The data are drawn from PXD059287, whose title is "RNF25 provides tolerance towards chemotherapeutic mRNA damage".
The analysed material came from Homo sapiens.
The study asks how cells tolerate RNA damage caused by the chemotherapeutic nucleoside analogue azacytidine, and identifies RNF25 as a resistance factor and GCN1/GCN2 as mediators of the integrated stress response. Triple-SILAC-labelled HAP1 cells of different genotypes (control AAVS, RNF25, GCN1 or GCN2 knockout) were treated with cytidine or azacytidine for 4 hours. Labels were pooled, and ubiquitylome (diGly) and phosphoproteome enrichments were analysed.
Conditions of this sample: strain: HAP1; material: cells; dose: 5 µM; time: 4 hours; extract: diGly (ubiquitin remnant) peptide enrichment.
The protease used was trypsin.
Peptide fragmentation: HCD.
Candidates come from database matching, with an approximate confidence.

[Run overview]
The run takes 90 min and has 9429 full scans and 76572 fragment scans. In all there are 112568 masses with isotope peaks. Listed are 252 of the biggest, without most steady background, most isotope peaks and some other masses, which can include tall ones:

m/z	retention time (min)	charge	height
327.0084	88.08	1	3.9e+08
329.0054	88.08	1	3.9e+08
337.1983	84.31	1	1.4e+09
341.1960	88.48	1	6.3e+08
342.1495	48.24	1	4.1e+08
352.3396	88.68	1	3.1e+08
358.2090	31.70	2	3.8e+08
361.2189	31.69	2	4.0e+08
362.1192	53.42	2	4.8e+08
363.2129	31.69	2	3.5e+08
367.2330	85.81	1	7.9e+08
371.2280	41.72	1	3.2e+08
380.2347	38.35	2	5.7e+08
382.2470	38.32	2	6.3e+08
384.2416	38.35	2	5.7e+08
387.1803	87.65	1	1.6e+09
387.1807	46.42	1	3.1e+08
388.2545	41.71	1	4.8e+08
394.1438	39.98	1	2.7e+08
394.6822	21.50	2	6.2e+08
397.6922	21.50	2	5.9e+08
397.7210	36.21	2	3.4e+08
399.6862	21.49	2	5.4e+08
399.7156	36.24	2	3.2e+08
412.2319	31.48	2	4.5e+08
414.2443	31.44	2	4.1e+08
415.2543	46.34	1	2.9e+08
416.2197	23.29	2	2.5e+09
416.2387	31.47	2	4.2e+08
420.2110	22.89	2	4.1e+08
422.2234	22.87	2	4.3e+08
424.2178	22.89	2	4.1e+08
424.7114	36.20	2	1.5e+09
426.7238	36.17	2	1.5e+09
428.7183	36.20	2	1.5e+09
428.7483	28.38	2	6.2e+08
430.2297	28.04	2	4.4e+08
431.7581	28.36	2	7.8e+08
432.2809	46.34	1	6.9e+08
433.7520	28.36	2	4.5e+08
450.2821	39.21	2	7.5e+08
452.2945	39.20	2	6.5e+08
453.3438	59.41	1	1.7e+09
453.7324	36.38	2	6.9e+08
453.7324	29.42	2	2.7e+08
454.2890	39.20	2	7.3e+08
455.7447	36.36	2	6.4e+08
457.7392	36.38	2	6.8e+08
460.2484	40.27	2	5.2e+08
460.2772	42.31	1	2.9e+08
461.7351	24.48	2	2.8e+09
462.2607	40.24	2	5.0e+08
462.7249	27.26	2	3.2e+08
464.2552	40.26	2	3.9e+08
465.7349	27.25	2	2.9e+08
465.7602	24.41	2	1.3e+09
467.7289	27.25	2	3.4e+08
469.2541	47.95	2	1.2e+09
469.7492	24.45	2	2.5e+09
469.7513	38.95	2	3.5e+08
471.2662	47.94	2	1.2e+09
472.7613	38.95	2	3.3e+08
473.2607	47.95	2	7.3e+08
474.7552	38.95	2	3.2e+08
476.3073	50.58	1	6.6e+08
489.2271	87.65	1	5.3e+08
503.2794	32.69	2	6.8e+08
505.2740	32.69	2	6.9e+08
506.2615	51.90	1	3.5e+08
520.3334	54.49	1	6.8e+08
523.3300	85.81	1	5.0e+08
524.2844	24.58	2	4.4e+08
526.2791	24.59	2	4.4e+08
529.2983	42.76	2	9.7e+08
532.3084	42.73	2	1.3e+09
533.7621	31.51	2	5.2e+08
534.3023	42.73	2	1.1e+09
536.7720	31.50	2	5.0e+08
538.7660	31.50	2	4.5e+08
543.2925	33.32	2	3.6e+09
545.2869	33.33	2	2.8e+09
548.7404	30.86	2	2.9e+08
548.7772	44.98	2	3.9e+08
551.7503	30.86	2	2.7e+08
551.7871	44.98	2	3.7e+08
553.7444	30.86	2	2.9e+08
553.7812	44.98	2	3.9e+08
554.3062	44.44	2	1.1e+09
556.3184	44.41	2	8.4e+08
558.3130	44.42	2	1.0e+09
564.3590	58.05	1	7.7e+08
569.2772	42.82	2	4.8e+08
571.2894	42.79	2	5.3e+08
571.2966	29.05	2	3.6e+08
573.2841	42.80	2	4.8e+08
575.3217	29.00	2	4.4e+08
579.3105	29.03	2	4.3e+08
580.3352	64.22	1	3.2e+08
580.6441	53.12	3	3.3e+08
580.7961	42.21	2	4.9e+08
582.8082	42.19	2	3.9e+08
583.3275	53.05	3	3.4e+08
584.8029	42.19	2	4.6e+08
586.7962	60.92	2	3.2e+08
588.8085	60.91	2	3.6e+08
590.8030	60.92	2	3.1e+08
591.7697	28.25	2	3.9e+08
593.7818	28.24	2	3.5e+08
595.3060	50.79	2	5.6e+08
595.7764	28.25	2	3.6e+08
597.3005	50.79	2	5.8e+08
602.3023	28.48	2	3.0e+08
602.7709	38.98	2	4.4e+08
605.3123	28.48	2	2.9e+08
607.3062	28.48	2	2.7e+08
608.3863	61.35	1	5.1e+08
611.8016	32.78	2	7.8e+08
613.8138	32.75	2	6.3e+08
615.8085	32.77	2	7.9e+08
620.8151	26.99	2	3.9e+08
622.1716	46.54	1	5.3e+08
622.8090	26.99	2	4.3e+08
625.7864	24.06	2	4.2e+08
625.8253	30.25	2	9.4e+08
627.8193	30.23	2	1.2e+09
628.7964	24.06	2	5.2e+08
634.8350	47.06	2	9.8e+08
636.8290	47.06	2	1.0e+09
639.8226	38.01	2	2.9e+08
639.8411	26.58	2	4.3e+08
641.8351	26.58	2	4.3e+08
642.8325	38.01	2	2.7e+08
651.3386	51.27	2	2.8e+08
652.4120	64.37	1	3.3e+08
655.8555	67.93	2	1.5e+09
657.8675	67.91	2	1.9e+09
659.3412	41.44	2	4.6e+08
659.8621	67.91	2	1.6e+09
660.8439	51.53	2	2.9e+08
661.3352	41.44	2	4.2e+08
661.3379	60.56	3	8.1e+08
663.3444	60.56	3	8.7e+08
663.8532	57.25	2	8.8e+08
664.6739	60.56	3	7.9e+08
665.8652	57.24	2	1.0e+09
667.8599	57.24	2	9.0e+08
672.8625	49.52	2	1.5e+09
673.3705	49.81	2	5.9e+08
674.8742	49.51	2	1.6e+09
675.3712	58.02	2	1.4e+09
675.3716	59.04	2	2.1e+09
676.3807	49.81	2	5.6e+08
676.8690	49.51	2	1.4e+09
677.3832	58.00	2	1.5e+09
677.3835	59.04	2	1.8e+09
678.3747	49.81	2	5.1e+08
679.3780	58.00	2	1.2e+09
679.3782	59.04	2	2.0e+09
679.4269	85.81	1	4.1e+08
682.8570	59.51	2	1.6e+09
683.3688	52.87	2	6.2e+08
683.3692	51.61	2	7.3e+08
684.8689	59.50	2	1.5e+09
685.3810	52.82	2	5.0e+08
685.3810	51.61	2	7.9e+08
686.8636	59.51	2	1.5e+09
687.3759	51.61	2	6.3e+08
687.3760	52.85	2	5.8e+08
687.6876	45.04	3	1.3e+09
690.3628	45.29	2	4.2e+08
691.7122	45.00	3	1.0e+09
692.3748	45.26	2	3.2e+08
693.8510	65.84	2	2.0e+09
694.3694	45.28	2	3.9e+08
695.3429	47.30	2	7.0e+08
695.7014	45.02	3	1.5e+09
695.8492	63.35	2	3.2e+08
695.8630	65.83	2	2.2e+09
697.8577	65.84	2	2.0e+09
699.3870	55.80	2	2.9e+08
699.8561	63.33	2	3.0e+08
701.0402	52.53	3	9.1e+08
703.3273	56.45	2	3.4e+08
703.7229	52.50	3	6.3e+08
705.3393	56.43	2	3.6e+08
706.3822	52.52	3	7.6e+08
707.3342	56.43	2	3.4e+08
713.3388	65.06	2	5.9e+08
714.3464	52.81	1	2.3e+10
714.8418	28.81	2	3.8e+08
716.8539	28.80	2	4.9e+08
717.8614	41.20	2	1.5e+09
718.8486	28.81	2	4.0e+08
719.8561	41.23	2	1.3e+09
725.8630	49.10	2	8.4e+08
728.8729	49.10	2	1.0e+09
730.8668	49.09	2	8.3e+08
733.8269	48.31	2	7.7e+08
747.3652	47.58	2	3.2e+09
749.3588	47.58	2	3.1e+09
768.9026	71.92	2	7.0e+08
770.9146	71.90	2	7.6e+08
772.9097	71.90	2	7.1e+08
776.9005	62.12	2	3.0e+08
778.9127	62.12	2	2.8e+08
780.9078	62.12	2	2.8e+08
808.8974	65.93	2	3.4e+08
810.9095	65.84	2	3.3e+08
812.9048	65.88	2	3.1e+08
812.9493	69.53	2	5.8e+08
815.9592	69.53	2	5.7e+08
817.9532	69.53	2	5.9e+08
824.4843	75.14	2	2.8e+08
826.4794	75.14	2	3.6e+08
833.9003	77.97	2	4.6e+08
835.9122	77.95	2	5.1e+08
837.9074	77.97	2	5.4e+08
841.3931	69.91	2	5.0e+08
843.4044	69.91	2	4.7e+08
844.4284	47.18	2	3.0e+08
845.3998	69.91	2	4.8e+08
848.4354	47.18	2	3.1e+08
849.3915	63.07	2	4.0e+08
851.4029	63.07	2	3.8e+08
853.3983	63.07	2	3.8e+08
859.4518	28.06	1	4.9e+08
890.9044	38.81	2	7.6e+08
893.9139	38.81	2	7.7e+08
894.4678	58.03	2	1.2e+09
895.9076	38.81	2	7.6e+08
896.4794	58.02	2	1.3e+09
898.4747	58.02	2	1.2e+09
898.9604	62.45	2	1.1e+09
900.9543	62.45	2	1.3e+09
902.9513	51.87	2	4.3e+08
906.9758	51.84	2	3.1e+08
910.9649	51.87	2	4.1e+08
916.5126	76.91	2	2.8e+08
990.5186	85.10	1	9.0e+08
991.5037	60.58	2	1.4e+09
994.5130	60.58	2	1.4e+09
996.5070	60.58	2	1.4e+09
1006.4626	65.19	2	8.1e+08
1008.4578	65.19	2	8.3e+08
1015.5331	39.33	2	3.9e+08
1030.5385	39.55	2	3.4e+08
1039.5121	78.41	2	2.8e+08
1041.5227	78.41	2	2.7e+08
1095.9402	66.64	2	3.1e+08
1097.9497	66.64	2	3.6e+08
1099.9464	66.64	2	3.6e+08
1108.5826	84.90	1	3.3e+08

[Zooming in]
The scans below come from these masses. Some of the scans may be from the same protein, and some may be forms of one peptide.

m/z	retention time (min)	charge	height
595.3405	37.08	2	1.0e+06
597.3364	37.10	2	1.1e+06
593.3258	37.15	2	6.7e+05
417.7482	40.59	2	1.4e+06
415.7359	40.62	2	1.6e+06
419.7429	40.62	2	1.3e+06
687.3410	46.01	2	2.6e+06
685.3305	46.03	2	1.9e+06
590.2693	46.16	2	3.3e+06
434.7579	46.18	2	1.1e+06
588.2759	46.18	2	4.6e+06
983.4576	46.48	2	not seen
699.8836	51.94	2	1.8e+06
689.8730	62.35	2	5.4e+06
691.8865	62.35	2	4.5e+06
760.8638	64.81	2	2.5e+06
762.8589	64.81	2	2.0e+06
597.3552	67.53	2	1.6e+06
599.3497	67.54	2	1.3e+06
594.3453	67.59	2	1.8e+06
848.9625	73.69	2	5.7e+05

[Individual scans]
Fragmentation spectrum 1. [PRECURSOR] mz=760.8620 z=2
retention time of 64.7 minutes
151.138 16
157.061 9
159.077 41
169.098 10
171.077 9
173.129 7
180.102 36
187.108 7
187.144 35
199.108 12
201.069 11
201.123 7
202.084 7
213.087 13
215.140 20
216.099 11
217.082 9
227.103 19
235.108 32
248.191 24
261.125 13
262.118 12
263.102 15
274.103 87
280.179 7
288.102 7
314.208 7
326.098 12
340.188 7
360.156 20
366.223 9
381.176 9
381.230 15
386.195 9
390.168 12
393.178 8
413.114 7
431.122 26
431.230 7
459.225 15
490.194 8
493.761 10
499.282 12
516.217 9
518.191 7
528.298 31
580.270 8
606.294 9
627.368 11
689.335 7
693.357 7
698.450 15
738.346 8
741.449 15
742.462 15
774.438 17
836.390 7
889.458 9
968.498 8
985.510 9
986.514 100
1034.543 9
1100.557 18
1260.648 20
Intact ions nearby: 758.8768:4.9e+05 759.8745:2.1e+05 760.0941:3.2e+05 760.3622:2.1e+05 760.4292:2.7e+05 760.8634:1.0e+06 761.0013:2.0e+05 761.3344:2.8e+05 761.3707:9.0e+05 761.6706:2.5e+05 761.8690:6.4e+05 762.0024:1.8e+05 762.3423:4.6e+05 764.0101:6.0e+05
Peptide call: SADFNPDFVFTEK[+4.0251]
Reliability: 0.99
Interpreted peaks:
ion	m/z
y1	151.138
y2	280.179
y3	381.230
y4	528.298
y5	627.368
y6	774.438
y7	889.458
y8	986.514
y8 2+	493.761
y9	1100.557
b2	159.077
b3	274.103
y8-H2O	968.498
b5-NH3	518.191
PDF internal	360.156
PDFV internal	459.225
PDFVF internal	606.294

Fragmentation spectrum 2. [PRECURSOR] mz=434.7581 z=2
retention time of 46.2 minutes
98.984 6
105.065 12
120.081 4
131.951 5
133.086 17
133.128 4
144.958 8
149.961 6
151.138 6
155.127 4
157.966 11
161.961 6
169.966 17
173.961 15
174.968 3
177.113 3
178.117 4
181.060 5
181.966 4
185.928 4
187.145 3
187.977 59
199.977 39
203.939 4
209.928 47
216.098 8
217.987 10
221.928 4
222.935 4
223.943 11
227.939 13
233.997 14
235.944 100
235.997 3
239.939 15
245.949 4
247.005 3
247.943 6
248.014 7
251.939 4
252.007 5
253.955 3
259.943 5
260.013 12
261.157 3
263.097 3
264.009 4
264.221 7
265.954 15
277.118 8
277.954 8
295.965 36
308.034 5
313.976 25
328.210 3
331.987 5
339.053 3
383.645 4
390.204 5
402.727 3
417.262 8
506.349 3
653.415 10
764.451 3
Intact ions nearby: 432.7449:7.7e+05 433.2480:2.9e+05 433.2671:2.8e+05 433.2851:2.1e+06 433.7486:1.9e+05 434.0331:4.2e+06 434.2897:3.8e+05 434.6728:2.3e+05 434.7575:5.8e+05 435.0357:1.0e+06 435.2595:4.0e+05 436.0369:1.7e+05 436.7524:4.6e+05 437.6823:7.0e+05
Peptide call: SQFEILK[+4.0251]
Reliability: 0.35
Interpreted peaks:
ion	m/z
y1	151.138
y2	264.221
y4	506.349
y5	653.415
b2	216.098
y1-H2O	133.128
y6-NH3	764.451
imm(F)	120.081

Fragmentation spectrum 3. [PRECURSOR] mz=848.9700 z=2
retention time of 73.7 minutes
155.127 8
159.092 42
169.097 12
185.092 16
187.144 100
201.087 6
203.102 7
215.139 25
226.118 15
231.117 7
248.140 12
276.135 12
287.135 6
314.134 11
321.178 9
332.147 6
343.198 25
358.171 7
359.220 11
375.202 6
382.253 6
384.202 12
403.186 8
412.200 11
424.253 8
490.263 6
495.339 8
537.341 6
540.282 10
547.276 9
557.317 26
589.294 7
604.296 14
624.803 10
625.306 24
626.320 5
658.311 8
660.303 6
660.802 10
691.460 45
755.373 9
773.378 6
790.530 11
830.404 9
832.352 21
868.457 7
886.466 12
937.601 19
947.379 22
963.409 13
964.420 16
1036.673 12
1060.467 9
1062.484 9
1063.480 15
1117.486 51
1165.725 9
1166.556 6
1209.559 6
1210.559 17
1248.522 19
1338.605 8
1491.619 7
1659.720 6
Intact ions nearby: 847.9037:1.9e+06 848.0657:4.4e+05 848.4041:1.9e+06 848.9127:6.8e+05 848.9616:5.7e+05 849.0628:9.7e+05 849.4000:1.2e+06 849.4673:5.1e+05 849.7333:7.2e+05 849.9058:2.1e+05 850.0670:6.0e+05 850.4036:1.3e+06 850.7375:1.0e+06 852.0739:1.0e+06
Peptide call: TTEAEEVFVPVLNIK[+8.0142]
Reliability: 0.99
Interpreted peaks:
ion	m/z
y1	155.127
y3	382.253
y4	495.339
y6	691.460
y7	790.530
y8	937.601
y9	1036.673
y10	1165.725
b2	203.102
b3	332.147
b4	403.186
b2-H2O	185.092
b3-H2O	314.134

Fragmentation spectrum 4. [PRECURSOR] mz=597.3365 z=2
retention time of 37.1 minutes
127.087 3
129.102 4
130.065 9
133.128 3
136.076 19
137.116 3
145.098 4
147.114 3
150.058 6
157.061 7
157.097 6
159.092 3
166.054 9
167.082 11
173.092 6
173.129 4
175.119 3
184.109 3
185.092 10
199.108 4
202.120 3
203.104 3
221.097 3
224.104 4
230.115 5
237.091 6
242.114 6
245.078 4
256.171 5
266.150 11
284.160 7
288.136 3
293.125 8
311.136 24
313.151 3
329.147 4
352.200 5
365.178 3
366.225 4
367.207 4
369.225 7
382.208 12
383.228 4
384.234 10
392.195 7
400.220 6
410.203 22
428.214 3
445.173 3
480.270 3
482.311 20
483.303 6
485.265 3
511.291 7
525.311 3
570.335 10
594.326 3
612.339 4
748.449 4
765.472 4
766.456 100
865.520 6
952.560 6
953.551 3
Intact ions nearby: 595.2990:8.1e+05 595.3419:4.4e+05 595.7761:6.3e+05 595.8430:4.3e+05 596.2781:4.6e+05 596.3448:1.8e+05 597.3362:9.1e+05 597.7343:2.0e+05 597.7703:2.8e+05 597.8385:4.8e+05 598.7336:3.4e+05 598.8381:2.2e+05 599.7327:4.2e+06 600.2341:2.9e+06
Peptide call: SGPSVPVSVQTK[+8.0142]
Reliability: 0.99
Interpreted peaks:
ion	m/z
y2	256.171
y3	384.234
y4	483.303
y5	570.335
y7	766.456
y8	865.520
y9	952.560
y10 2+	525.311
b3	242.114
b4	329.147
b5	428.214
y1-H2O	137.116
y3-H2O	366.225
y3-NH3	367.207
y7-H2O	748.449
b3-H2O	224.104
b4-H2O	311.136
b5-H2O	410.203
a5	400.220
PS-CO internal	157.097
PS-H2O internal	167.082
PS internal	185.092
QT-CO internal	202.120
QT internal	230.115
PSV-H2O internal	266.150
PSV internal	284.160
SVPV internal	383.228
PVSVQ internal	511.291
PVSVQT internal	612.339

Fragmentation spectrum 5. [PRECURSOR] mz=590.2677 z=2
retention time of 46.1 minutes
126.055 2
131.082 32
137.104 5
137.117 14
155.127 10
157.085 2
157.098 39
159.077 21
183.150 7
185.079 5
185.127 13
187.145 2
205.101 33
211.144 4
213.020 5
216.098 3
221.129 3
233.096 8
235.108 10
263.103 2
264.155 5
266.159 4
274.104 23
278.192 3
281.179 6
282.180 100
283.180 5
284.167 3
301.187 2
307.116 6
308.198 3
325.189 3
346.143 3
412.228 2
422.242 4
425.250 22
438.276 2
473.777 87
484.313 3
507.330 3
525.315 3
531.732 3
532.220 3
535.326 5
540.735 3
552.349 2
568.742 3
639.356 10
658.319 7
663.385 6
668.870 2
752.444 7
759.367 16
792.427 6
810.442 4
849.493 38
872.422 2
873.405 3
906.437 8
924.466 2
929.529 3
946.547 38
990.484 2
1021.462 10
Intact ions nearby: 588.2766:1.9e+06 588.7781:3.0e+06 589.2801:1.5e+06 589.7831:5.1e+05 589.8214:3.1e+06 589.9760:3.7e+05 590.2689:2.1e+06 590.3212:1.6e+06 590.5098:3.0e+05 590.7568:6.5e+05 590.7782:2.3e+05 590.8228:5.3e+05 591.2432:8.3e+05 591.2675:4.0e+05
Peptide call: SADFTNFDPR[+10.0083]
Reliability: 0.99
Interpreted peaks:
ion	m/z
y1	185.127
y2	282.180
y5	658.319
y6	759.367
y7	906.437
y8	1021.462
b2	159.077
b3	274.104
a2	131.082

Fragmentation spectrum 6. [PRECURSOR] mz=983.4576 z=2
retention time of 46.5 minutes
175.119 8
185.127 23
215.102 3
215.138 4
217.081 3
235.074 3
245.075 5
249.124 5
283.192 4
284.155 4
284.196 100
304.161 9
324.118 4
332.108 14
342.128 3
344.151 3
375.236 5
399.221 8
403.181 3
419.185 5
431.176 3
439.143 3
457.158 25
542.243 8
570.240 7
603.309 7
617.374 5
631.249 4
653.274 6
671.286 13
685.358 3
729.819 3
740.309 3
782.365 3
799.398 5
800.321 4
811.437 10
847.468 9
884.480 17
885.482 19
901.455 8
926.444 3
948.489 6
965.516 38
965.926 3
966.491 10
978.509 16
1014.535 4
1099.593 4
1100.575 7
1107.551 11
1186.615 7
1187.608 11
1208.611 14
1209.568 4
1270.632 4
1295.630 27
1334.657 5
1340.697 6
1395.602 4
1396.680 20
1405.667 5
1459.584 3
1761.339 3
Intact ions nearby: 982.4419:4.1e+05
Peptide call: [-17.0265]-QTEDLTSTEMTEK[+114.0429]SIR
Reliability: 0.99
Interpreted peaks:
ion	m/z
y1	175.119
y3	375.236
y4	617.374
y6	847.468
y7	978.509
y8	1107.551
y9	1208.611
y10	1295.630
y11	1396.680
b3	342.128
b4	457.158
b5	570.240
b6	671.286
b3-H2O	324.118
b4-H2O	439.143
b6-H2O	653.274
b7-H2O	740.309
a5	542.243

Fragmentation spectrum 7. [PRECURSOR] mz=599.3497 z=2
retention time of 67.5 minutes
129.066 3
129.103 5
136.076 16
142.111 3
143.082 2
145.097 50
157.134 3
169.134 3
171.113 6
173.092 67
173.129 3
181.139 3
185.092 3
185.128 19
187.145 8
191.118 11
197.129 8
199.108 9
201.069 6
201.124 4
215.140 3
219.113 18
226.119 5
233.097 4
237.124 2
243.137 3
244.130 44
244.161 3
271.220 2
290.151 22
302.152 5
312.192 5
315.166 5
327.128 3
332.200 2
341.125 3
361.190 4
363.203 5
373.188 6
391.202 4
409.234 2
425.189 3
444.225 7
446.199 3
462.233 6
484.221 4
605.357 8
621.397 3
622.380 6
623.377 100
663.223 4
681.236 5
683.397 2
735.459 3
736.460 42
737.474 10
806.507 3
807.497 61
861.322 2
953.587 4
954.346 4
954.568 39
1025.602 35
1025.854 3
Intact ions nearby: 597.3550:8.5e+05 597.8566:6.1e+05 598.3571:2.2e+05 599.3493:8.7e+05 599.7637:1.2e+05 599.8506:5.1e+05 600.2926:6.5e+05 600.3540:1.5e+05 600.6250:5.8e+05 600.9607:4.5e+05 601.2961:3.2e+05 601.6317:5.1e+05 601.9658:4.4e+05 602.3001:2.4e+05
Peptide call: TAAFALPVLER[+10.0083]
Reliability: 0.99
Interpreted peaks:
ion	m/z
y1	185.128
y5	623.377
y5 2+	312.192
y6	736.460
y7	807.497
y8	954.568
y9	1025.602
b2	173.092
b3	244.130
b4	391.202
b5	462.233
b3-H2O	226.119
b4-H2O	373.188
b5-H2O	444.225
a2	145.097
a4	363.203
AA internal	143.082
PV-CO internal	169.134
AF-CO internal	191.118
PV internal	197.129
LE-CO internal	215.140
AF internal	219.113
LE internal	243.137
AAF internal	290.151
FAL internal	332.200
AAFA internal	361.190

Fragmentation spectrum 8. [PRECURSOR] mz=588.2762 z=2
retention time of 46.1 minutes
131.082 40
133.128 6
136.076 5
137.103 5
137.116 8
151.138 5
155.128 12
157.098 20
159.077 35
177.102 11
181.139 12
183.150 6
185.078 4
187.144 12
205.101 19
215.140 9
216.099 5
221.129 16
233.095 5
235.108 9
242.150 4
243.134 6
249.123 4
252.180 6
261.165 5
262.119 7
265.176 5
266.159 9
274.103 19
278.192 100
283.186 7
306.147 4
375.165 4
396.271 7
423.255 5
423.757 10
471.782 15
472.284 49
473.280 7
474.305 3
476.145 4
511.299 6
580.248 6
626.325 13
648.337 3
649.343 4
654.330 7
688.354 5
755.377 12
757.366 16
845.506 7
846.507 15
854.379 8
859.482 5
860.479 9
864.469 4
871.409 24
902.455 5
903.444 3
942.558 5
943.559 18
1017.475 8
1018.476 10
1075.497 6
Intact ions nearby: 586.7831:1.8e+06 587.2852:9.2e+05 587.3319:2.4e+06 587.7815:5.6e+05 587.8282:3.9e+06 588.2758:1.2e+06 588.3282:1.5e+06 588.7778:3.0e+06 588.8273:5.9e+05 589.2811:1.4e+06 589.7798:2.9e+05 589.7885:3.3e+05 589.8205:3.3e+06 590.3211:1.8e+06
Against scan 5, this peptide measures about 3.98 Da lighter. Recurring here: that scan's b2 and b3. Shifted by that mass: scan 5's y1 to 181.139, y2 to 278.192, y5 to 654.330, y6 to 755.377, y7 to 902.455.
Peptide call: SADFTNFDPR[+6.0201]
Reliability: 0.99
Interpreted peaks:
ion	m/z
y1	181.139
y2	278.192
y5	654.330
y6	755.377
y7	902.455
y8	1017.475
b2	159.077
b3	274.103
y2-NH3	261.165
a2	131.082

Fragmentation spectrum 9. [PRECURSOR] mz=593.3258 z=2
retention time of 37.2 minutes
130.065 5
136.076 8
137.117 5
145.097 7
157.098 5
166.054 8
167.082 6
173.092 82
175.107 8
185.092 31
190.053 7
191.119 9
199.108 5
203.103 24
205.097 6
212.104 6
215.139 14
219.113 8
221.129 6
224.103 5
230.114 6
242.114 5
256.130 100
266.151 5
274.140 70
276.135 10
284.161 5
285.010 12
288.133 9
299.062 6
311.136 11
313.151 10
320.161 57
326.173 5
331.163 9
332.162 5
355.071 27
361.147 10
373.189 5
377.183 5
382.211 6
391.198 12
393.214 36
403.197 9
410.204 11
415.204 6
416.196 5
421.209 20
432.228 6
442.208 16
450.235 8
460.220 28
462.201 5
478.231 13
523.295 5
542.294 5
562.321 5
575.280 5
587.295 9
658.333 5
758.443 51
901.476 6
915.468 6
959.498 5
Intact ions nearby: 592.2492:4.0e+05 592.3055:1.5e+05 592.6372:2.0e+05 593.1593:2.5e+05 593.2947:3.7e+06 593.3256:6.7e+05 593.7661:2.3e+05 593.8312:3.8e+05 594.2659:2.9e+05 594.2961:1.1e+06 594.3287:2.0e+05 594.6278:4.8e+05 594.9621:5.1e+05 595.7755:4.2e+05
Against scan 4, this peptide measures about 8.02 Da lighter. Shared peaks include that scan's b3. Shifted by that mass: that scan's y5 to 562.321, y7 to 758.443.
Peptide call: SGPSVPVSVQTK
Reliability: 0.90
Interpreted peaks:
ion	m/z
y5	562.321
y7	758.443
b3	242.114
b3-H2O	224.103
b4-H2O	311.136
b5-H2O	410.204

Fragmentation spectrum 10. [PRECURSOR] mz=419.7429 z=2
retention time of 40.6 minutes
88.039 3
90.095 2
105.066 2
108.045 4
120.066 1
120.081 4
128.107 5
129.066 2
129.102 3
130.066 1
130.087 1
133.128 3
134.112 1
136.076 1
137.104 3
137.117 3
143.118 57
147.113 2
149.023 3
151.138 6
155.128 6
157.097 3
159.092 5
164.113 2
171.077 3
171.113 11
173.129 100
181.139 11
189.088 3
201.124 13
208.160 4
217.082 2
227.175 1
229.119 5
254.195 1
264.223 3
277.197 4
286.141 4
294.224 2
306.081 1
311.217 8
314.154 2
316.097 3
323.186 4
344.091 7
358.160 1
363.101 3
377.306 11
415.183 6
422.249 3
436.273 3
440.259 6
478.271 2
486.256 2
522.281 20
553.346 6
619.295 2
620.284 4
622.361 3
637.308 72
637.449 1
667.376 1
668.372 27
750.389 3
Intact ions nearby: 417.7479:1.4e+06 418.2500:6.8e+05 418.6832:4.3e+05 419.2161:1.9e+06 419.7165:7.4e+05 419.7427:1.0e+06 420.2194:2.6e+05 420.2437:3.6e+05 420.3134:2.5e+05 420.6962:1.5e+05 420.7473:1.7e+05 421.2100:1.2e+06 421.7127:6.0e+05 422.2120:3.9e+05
Peptide call: GLDIEGVK[+8.0142]
Reliability: 0.99
Interpreted peaks:
ion	m/z
y1	155.128
y2	254.195
y3	311.217
y4	440.259
y5	553.346
y6	668.372
b2	171.113
b3	286.141
y1-H2O	137.117
y4-H2O	422.249
a2	143.118
DIE internal	358.160
DIEG internal	415.183
imm(D)	88.039

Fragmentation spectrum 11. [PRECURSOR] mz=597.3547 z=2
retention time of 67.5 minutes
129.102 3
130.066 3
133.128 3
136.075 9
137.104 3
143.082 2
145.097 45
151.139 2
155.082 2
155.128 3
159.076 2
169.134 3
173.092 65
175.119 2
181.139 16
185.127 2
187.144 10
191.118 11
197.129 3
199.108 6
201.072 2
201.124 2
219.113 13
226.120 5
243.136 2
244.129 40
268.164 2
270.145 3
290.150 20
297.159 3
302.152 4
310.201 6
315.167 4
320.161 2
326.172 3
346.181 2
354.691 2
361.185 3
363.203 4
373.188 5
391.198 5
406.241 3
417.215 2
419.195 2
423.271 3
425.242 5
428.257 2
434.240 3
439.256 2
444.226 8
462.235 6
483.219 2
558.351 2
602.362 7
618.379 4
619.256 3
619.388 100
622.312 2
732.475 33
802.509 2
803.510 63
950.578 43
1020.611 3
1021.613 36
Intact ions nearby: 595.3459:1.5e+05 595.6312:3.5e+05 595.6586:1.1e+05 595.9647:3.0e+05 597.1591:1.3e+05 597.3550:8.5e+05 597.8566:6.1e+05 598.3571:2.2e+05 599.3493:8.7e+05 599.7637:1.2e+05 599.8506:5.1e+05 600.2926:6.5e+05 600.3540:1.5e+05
Relative to scan 7, this peptide measures about 3.99 Da lighter. Shared peaks include that scan's b2, b3, b4 and b5. Moved by the same mass, divided by the ion's charge: scan 7's y1 to 181.139, y5 to 619.388, y5 2+ to 310.201, y6 to 732.475, y7 to 803.510.
Peptide call: TAAFALPVLER[+6.0201]
Reliability: 0.99
Interpreted peaks:
ion	m/z
y1	181.139
y3	423.271
y5	619.388
y5 2+	310.201
y6	732.475
y7	803.510
y8	950.578
y9	1021.613
b2	173.092
b3	244.129
b4	391.198
b5	462.235
y3-NH3	406.241
y5-NH3	602.362
b2-H2O	155.082
b3-H2O	226.120
b4-H2O	373.188
b5-H2O	444.226
a2	145.097
a4	363.203
a5	434.240
AA internal	143.082
PV-CO internal	169.134
AL internal	185.127
AF-CO internal	191.118
PV internal	197.129
AF internal	219.113
LE internal	243.136
AAF internal	290.150
AAFA internal	361.185
PVLE internal	439.256

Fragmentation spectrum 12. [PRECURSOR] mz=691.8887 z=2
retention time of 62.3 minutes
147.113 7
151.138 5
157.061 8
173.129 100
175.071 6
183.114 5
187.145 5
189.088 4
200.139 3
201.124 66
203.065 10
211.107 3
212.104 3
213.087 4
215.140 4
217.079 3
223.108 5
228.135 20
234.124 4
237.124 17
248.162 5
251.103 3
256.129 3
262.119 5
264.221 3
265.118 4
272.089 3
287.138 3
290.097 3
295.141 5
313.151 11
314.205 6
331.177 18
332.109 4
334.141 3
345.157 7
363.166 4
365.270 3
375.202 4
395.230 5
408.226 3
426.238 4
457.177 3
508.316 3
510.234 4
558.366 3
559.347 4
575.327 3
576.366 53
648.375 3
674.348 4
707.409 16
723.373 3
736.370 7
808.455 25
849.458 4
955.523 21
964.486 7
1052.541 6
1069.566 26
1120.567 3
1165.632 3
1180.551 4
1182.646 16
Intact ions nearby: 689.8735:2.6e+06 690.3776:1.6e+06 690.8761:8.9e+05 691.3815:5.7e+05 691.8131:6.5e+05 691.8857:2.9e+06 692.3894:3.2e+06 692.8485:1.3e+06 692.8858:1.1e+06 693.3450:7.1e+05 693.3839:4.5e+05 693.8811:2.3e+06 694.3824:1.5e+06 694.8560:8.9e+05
Peptide call: TVINFTMPNTIK[+4.0251]
Reliability: 0.99
Interpreted peaks:
ion	m/z
y1	151.138
y2	264.221
y3	365.270
y5	576.366
y6	707.409
y7	808.455
y8	955.523
y9	1069.566
y10	1182.646
b2	201.124
b3	314.205
y9-NH3	1052.541
y10-NH3	1165.632
b2-H2O	183.114
a2	173.129
TI-CO internal	187.145
IN-CO internal	200.139
PN internal	212.104
TI internal	215.140
IN internal	228.135
NF-CO internal	234.124
NF internal	262.119
PNT-H2O internal	295.141
PNT internal	313.151
NFT-H2O internal	345.157
NFT internal	363.166
INF internal	375.202
PNTI internal	426.238

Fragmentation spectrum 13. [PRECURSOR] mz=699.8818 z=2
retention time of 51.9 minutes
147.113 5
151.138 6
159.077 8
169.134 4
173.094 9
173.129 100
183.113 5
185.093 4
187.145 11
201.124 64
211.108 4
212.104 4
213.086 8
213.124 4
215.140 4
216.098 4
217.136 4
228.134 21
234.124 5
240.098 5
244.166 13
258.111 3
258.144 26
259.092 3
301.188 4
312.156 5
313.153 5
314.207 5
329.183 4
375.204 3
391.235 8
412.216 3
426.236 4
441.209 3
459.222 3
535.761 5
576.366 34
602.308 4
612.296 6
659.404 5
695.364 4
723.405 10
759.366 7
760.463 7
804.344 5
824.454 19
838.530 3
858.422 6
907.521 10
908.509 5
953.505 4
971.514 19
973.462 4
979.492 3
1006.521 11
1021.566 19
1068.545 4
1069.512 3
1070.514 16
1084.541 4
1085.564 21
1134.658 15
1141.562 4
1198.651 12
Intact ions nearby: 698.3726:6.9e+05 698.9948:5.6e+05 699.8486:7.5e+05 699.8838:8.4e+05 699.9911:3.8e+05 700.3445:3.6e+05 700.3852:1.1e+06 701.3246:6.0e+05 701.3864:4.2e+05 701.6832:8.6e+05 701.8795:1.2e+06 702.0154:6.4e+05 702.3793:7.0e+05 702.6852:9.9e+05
Relative to scan 12, the neutral mass is about 15.99 Da heavier. Recurring here: scan 12's b2, b3, y1 and y5. Shifted by that mass: that scan's y6 to 723.405, y7 to 824.454, y8 to 971.514, y9 to 1085.564, y10 to 1198.651.
Peptide call: TVINFTM[+15.9949]PNTIK[+4.0251]
Reliability: 0.99
Interpreted peaks:
ion	m/z
y1	151.138
y5	576.366
y6	723.405
y7	824.454
y8	971.514
y9	1085.564
y10	1198.651
b2	201.124
b3	314.207
y6-CH4SO	659.404
y8-CH4SO	907.521
y8-H2O	953.505
y9-CH4SO	1021.566
y9-NH3	1068.545
b2-H2O	183.113
a2	173.129
TI-CO internal	187.145
PN internal	212.104
TI internal	215.140
NT internal	216.098
IN internal	228.134
PNT internal	313.153
NTI internal	329.183
INF internal	375.204
PNTI internal	426.236

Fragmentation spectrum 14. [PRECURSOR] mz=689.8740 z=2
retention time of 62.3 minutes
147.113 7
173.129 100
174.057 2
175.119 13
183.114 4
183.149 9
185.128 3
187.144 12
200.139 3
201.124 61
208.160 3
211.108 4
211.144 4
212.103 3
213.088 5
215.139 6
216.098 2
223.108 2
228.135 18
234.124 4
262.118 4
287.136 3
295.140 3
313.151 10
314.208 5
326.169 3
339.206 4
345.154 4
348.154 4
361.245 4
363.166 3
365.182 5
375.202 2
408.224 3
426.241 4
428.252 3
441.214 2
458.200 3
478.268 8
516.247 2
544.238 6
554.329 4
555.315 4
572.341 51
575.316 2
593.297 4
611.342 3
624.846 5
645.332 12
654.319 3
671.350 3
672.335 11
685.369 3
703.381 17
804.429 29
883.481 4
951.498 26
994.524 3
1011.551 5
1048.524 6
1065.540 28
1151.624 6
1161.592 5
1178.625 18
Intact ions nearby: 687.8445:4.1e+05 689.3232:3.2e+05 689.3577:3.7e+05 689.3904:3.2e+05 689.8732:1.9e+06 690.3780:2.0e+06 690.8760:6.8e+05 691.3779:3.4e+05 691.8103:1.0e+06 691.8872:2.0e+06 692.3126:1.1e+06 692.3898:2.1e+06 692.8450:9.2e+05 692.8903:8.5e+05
Against scan 12, this peptide measures about 4.03 Da lighter. The peaks in common include that scan's b2 and b3. Moved by the same mass: that scan's y1 to 147.113, y3 to 361.245, y5 to 572.341, y6 to 703.381, y7 to 804.429.
Peptide call: TVINFTMPNTIK
Reliability: 0.99
Interpreted peaks:
ion	m/z
y1	147.113
y3	361.245
y5	572.341
y6	703.381
y7	804.429
y8	951.498
y9	1065.540
y10	1178.625
b2	201.124
b3	314.208
b4	428.252
b5	575.316
y5-H2O	554.329
y5-NH3	555.315
y6-H2O	685.369
y9-NH3	1048.524
y10-NH3	1161.592
b2-H2O	183.114
a2	173.129
TI-CO internal	187.144
IN-CO internal	200.139
PN internal	212.103
TI internal	215.139
NT internal	216.098
IN internal	228.135
NF-CO internal	234.124
NF internal	262.118
PNT-H2O internal	295.140
PNT internal	313.151
NFT-H2O internal	345.154
NFT internal	363.166
INF internal	375.202

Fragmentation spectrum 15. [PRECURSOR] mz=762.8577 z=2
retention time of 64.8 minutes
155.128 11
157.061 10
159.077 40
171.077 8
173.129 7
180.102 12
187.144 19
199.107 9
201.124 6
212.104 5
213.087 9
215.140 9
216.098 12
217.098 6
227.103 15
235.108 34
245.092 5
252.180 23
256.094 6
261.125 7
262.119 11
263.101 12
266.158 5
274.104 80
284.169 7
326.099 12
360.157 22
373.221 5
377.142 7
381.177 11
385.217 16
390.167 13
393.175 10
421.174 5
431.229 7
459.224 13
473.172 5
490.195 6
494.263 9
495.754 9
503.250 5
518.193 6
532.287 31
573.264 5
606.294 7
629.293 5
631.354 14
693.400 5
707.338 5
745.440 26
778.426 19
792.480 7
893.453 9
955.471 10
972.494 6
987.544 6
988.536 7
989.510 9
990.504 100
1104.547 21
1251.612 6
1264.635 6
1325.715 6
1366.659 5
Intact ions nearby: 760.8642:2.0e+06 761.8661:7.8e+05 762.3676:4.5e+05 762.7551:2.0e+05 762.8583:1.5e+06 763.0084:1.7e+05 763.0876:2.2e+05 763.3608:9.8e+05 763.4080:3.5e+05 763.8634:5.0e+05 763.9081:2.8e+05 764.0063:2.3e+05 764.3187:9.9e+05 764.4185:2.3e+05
Relative to scan 1, this peptide measures about 3.99 Da heavier. Shared peaks include scan 1's b2 and b3. Moved by the same mass: scan 1's y1 to 155.128, y2 to 284.169, y3 to 385.217, y4 to 532.287, y5 to 631.354.
Peptide call: SADFNPDFVFTEK[+8.0142]
Reliability: 0.99
Interpreted peaks:
ion	m/z
y1	155.128
y2	284.169
y3	385.217
y4	532.287
y5	631.354
y6	778.426
y7	893.453
y8	990.504
y8 2+	495.754
y9	1104.547
y10	1251.612
y11	1366.659
b2	159.077
b3	274.104
b4	421.174
y2-H2O	266.158
y8-H2O	972.494
b3-H2O	256.094
b5-NH3	518.193
a4	393.175
NP internal	212.104
PD internal	213.087
DF-CO internal	235.108
FN internal	262.119
DF internal	263.101
PDF internal	360.157
PDFV internal	459.224
PDFVF internal	606.294
PDFVFT internal	707.338

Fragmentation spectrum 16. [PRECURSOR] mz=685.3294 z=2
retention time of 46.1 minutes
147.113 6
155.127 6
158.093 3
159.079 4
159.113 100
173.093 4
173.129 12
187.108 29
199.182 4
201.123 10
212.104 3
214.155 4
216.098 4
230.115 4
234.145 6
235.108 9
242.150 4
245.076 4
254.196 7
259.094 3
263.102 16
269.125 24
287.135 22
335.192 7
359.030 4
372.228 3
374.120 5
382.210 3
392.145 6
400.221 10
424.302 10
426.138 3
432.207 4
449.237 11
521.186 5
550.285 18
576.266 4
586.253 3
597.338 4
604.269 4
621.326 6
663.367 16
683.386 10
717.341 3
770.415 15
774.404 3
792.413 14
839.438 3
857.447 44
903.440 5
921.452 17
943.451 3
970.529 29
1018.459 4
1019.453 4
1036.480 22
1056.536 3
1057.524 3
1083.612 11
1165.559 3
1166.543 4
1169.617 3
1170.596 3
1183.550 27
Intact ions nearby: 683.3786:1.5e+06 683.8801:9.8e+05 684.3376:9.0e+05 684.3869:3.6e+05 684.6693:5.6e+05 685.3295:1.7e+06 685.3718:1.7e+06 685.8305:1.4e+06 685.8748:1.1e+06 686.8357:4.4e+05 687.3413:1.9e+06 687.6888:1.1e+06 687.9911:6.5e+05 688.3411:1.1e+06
Peptide call: SVFDEELTNTSK
Reliability: 0.99
Interpreted peaks:
ion	m/z
y1	147.113
y2	234.145
y3	335.192
y4	449.237
y5	550.285
y6	663.367
y7	792.413
y8	921.452
y9	1036.480
y10	1183.550
b2	187.108
y4-NH3	432.207
y7-H2O	774.404
y8-H2O	903.440
y9-NH3	1019.453
a2	159.113
TN internal	216.098
FD-CO internal	235.108
DE internal	245.076
EE internal	259.094
FD internal	263.102
DEE internal	374.120
FDE internal	392.145
FDEE internal	521.186

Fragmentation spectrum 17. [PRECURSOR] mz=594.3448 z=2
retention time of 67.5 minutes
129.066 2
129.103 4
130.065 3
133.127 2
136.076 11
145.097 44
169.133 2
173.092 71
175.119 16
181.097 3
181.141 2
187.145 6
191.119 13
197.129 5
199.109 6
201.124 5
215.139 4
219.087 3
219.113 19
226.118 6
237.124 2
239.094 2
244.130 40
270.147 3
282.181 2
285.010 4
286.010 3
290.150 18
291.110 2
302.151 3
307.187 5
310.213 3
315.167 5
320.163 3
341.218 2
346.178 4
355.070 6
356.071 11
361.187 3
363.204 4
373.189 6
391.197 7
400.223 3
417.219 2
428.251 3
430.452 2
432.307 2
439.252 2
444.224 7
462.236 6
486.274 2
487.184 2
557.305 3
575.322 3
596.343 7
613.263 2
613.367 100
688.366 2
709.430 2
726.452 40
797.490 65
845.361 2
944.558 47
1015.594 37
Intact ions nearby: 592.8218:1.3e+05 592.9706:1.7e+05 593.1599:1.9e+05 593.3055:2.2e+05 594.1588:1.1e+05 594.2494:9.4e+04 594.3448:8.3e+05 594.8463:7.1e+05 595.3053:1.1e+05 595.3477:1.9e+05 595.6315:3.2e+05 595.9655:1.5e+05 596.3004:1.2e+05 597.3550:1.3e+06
Compared with scan 11, the neutral mass is about 6.02 Da lighter. Shared peaks include that scan's b2, b3, b4 and b5. Shifted by that mass, divided by the ion's charge: scan 11's y1 to 175.119, y5 to 613.367, y5 2+ to 307.187, y6 to 726.452, y7 to 797.490.
Peptide call: TAAFALPVLER
Reliability: 0.99
Interpreted peaks:
ion	m/z
y1	175.119
y5	613.367
y5 2+	307.187
y6	726.452
y7	797.490
y8	944.558
y9	1015.594
b2	173.092
b3	244.130
b4	391.197
b5	462.236
b6	575.322
y3-NH3	400.223
y5-NH3	596.343
y6-NH3	709.430
b3-H2O	226.118
b4-H2O	373.189
b5-H2O	444.224
b6-H2O	557.305
a2	145.097
a4	363.204
PV-CO internal	169.133
AF-CO internal	191.119
PV internal	197.129
AF internal	219.113
ALP internal	282.181
AAF internal	290.150
LPV internal	310.213
AAFA internal	361.187
PVLE internal	439.252

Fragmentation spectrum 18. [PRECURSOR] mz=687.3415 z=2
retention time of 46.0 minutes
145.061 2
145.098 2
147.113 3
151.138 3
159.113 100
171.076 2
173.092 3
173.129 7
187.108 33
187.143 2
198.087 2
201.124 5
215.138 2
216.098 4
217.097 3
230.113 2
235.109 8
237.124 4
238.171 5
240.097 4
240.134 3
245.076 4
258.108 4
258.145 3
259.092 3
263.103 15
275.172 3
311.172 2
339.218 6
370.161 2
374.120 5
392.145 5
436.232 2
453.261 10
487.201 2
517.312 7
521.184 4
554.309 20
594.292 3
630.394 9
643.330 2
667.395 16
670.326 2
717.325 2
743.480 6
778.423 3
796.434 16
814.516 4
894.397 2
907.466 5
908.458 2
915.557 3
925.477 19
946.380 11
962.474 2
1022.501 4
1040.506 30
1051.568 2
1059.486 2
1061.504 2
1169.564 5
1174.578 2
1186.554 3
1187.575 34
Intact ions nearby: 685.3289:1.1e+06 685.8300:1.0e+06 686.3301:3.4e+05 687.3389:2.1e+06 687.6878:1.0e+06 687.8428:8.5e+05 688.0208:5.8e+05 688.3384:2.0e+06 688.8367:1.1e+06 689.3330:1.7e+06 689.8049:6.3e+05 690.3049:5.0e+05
Compared with scan 16, this peptide measures about 4.02 Da heavier. Recurring here: scan 16's b2. Shifted by that mass: that scan's y1 to 151.138, y2 to 238.171, y3 to 339.218, y4 to 453.261, y5 to 554.309.
Peptide call: SVFDEELTNTSK[+4.0251]
Reliability: 0.99
Interpreted peaks:
ion	m/z
y1	151.138
y2	238.171
y3	339.218
y4	453.261
y5	554.309
y6	667.395
y7	796.434
y8	925.477
y9	1040.506
y10	1187.575
y10 2+	594.292
b2	187.108
y4-NH3	436.232
y7-H2O	778.423
y8-H2O	907.466
y8-NH3	908.458
y9-H2O	1022.501
y10-H2O	1169.564
a2	159.113
LT-CO internal	187.143
TN-H2O internal	198.087
LT internal	215.138
TN internal	216.098
FD-CO internal	235.109
DE internal	245.076
EE internal	259.092
FD internal	263.103
DEE internal	374.120
FDE internal	392.145
DEEL internal	487.201

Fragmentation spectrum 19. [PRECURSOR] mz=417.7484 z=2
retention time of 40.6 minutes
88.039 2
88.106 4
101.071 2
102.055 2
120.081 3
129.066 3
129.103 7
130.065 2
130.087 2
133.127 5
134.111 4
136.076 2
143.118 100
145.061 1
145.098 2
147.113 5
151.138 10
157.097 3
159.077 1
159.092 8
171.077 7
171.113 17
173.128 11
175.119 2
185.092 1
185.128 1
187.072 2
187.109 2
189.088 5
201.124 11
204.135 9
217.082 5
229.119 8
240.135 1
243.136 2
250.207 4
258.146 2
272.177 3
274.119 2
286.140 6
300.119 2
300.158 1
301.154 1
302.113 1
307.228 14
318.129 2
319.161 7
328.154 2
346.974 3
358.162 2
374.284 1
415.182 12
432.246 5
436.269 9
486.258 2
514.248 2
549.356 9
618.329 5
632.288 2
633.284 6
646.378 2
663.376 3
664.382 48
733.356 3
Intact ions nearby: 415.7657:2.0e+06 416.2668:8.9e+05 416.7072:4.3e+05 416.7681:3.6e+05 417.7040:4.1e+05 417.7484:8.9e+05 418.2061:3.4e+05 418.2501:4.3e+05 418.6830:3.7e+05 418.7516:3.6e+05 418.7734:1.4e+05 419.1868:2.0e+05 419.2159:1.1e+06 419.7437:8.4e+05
Relative to scan 10, this peptide measures about 3.99 Da lighter. Shared peaks include that scan's b2 and b3. Moved by the same mass: that scan's y1 to 151.138, y2 to 250.207, y3 to 307.228, y4 to 436.269, y5 to 549.356.
Peptide call: GLDIEGVK[+4.0251]
Reliability: 0.99
Interpreted peaks:
ion	m/z
y1	151.138
y2	250.207
y3	307.228
y4	436.269
y5	549.356
y6	664.382
b2	171.113
b3	286.140
y1-H2O	133.127
y1-NH3	134.111
y6-H2O	646.378
a2	143.118
a3	258.146
GV-CO internal	129.103
GV internal	157.097
EG-CO internal	159.077
EG internal	187.072
LD-CO internal	201.124
LD internal	229.119
IE internal	243.136
IEG internal	300.158
DIE internal	358.162
DIEG internal	415.182
imm(D)	88.039
imm(E)	102.055

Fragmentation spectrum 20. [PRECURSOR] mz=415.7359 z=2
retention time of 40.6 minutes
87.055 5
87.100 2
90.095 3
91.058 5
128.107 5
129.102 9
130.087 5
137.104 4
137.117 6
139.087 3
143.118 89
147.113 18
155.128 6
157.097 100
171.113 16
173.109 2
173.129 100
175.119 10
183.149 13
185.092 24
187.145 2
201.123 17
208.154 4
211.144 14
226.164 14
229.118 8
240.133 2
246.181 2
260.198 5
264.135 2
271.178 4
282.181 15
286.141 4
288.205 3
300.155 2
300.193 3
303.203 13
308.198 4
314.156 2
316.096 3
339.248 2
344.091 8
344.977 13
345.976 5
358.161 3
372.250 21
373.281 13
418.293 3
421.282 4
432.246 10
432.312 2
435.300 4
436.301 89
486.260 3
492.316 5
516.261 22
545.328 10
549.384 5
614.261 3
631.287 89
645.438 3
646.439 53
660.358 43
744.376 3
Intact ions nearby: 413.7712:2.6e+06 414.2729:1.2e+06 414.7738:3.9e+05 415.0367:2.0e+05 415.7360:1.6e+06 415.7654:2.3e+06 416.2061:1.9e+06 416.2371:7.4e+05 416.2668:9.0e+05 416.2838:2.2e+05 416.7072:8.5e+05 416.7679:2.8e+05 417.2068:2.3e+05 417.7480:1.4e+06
Relative to scan 19, this peptide measures about 4.02 Da lighter. The peaks in common include that scan's b2 and b3. Shifted by that mass: that scan's y1 to 147.113, y2 to 246.181, y3 to 303.203, y4 to 432.246, y5 to 545.328.
Peptide call: GLDIEGVK
Reliability: 0.99
Interpreted peaks:
ion	m/z
y1	147.113
y2	246.181
y3	303.203
y4	432.246
y5	545.328
y6	660.358
b2	171.113
b3	286.141
y1-H2O	129.102
y1-NH3	130.087
a2	143.118
IEG internal	300.155
DIE internal	358.161

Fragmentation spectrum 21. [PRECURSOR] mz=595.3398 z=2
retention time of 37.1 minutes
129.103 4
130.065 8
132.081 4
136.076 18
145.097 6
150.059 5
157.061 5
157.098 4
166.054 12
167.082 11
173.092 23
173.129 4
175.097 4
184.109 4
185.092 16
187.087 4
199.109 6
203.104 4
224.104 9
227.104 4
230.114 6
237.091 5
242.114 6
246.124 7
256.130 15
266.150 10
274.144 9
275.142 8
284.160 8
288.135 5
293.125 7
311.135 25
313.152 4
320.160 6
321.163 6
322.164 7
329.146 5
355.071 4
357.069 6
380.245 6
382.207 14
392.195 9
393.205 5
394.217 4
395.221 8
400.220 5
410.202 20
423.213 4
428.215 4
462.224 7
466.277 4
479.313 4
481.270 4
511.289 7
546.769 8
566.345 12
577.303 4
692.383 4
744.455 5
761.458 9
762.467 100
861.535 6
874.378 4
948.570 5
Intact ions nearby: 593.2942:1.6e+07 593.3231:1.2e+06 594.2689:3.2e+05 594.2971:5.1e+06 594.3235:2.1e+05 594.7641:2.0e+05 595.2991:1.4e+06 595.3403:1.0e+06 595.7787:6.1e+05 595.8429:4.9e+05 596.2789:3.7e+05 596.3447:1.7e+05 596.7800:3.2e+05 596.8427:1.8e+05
Against scan 9, this peptide measures about 4.03 Da heavier. Shared peaks include scan 9's b3. Shifted by that mass: scan 9's y5 to 566.345, y7 to 762.467.
Peptide call: SGPSVPVSVQTK[+4.0251]
Reliability: 0.98
Interpreted peaks:
ion	m/z
y3	380.245
y4	479.313
y5	566.345
y7	762.467
y8	861.535
y9	948.570
b3	242.114
b4	329.146
b5	428.215
y7-H2O	744.455
y9-NH3 2+	466.277
b3-H2O	224.104
b4-H2O	311.135
b5-H2O	410.202
a5	400.220
PSV-H2O internal	266.150
PSV internal	284.160
PVSVQ internal	511.289

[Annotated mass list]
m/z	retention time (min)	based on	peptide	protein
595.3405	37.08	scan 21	SGPSVPVSVQTK[+4.0251]	WBP11
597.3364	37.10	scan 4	SGPSVPVSVQTK[+8.0142]	WBP11
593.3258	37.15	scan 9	SGPSVPVSVQTK	WBP11
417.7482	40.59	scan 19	GLDIEGVK[+4.0251]	DDX27
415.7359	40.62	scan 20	GLDIEGVK	DDX27
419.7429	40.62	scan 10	GLDIEGVK[+8.0142]	DDX27
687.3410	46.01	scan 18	SVFDEELTNTSK[+4.0251]	DDX27
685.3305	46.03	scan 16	SVFDEELTNTSK	DDX27
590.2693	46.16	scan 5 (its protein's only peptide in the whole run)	SADFTNFDPR[+10.0083]	CA2 (rests on one peptide)
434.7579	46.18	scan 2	SQFEILK[+4.0251] (only a guess)	DDX27 (or a close relative), if the peptide is right
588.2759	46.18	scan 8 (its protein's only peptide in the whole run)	SADFTNFDPR[+6.0201]	CA2 (rests on one peptide)
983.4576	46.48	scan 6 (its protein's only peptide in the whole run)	[-17.0265]-QTEDLTSTEMTEK[+114.0429]SIR	CENPP (rests on one peptide)
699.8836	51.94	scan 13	TVINFTM[+15.9949]PNTIK[+4.0251]	DDX27
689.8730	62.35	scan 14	TVINFTMPNTIK	DDX27
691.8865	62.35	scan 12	TVINFTMPNTIK[+4.0251]	DDX27
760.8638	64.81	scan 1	SADFNPDFVFTEK[+4.0251]	DDX27
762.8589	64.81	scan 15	SADFNPDFVFTEK[+8.0142]	DDX27
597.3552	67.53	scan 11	TAAFALPVLER[+6.0201]	DDX27
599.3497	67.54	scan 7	TAAFALPVLER[+10.0083]	DDX27
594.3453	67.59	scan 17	TAAFALPVLER	DDX27
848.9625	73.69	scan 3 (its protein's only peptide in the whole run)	TTEAEEVFVPVLNIK[+8.0142]	PRUNE1 (rests on one peptide)

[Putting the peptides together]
- Scans 1, 7, 10, 11, 12, 13, 14, 15, 16, 17, 18, 19 and 20: 5 peptides of Probable ATP-dependent RNA helicase DDX27 (DDX27, Q96GQ7). These scans cover residues 48-60, 238-248, 495-514 and 715-726 of its 765 residues. Scan 2 may belong here too.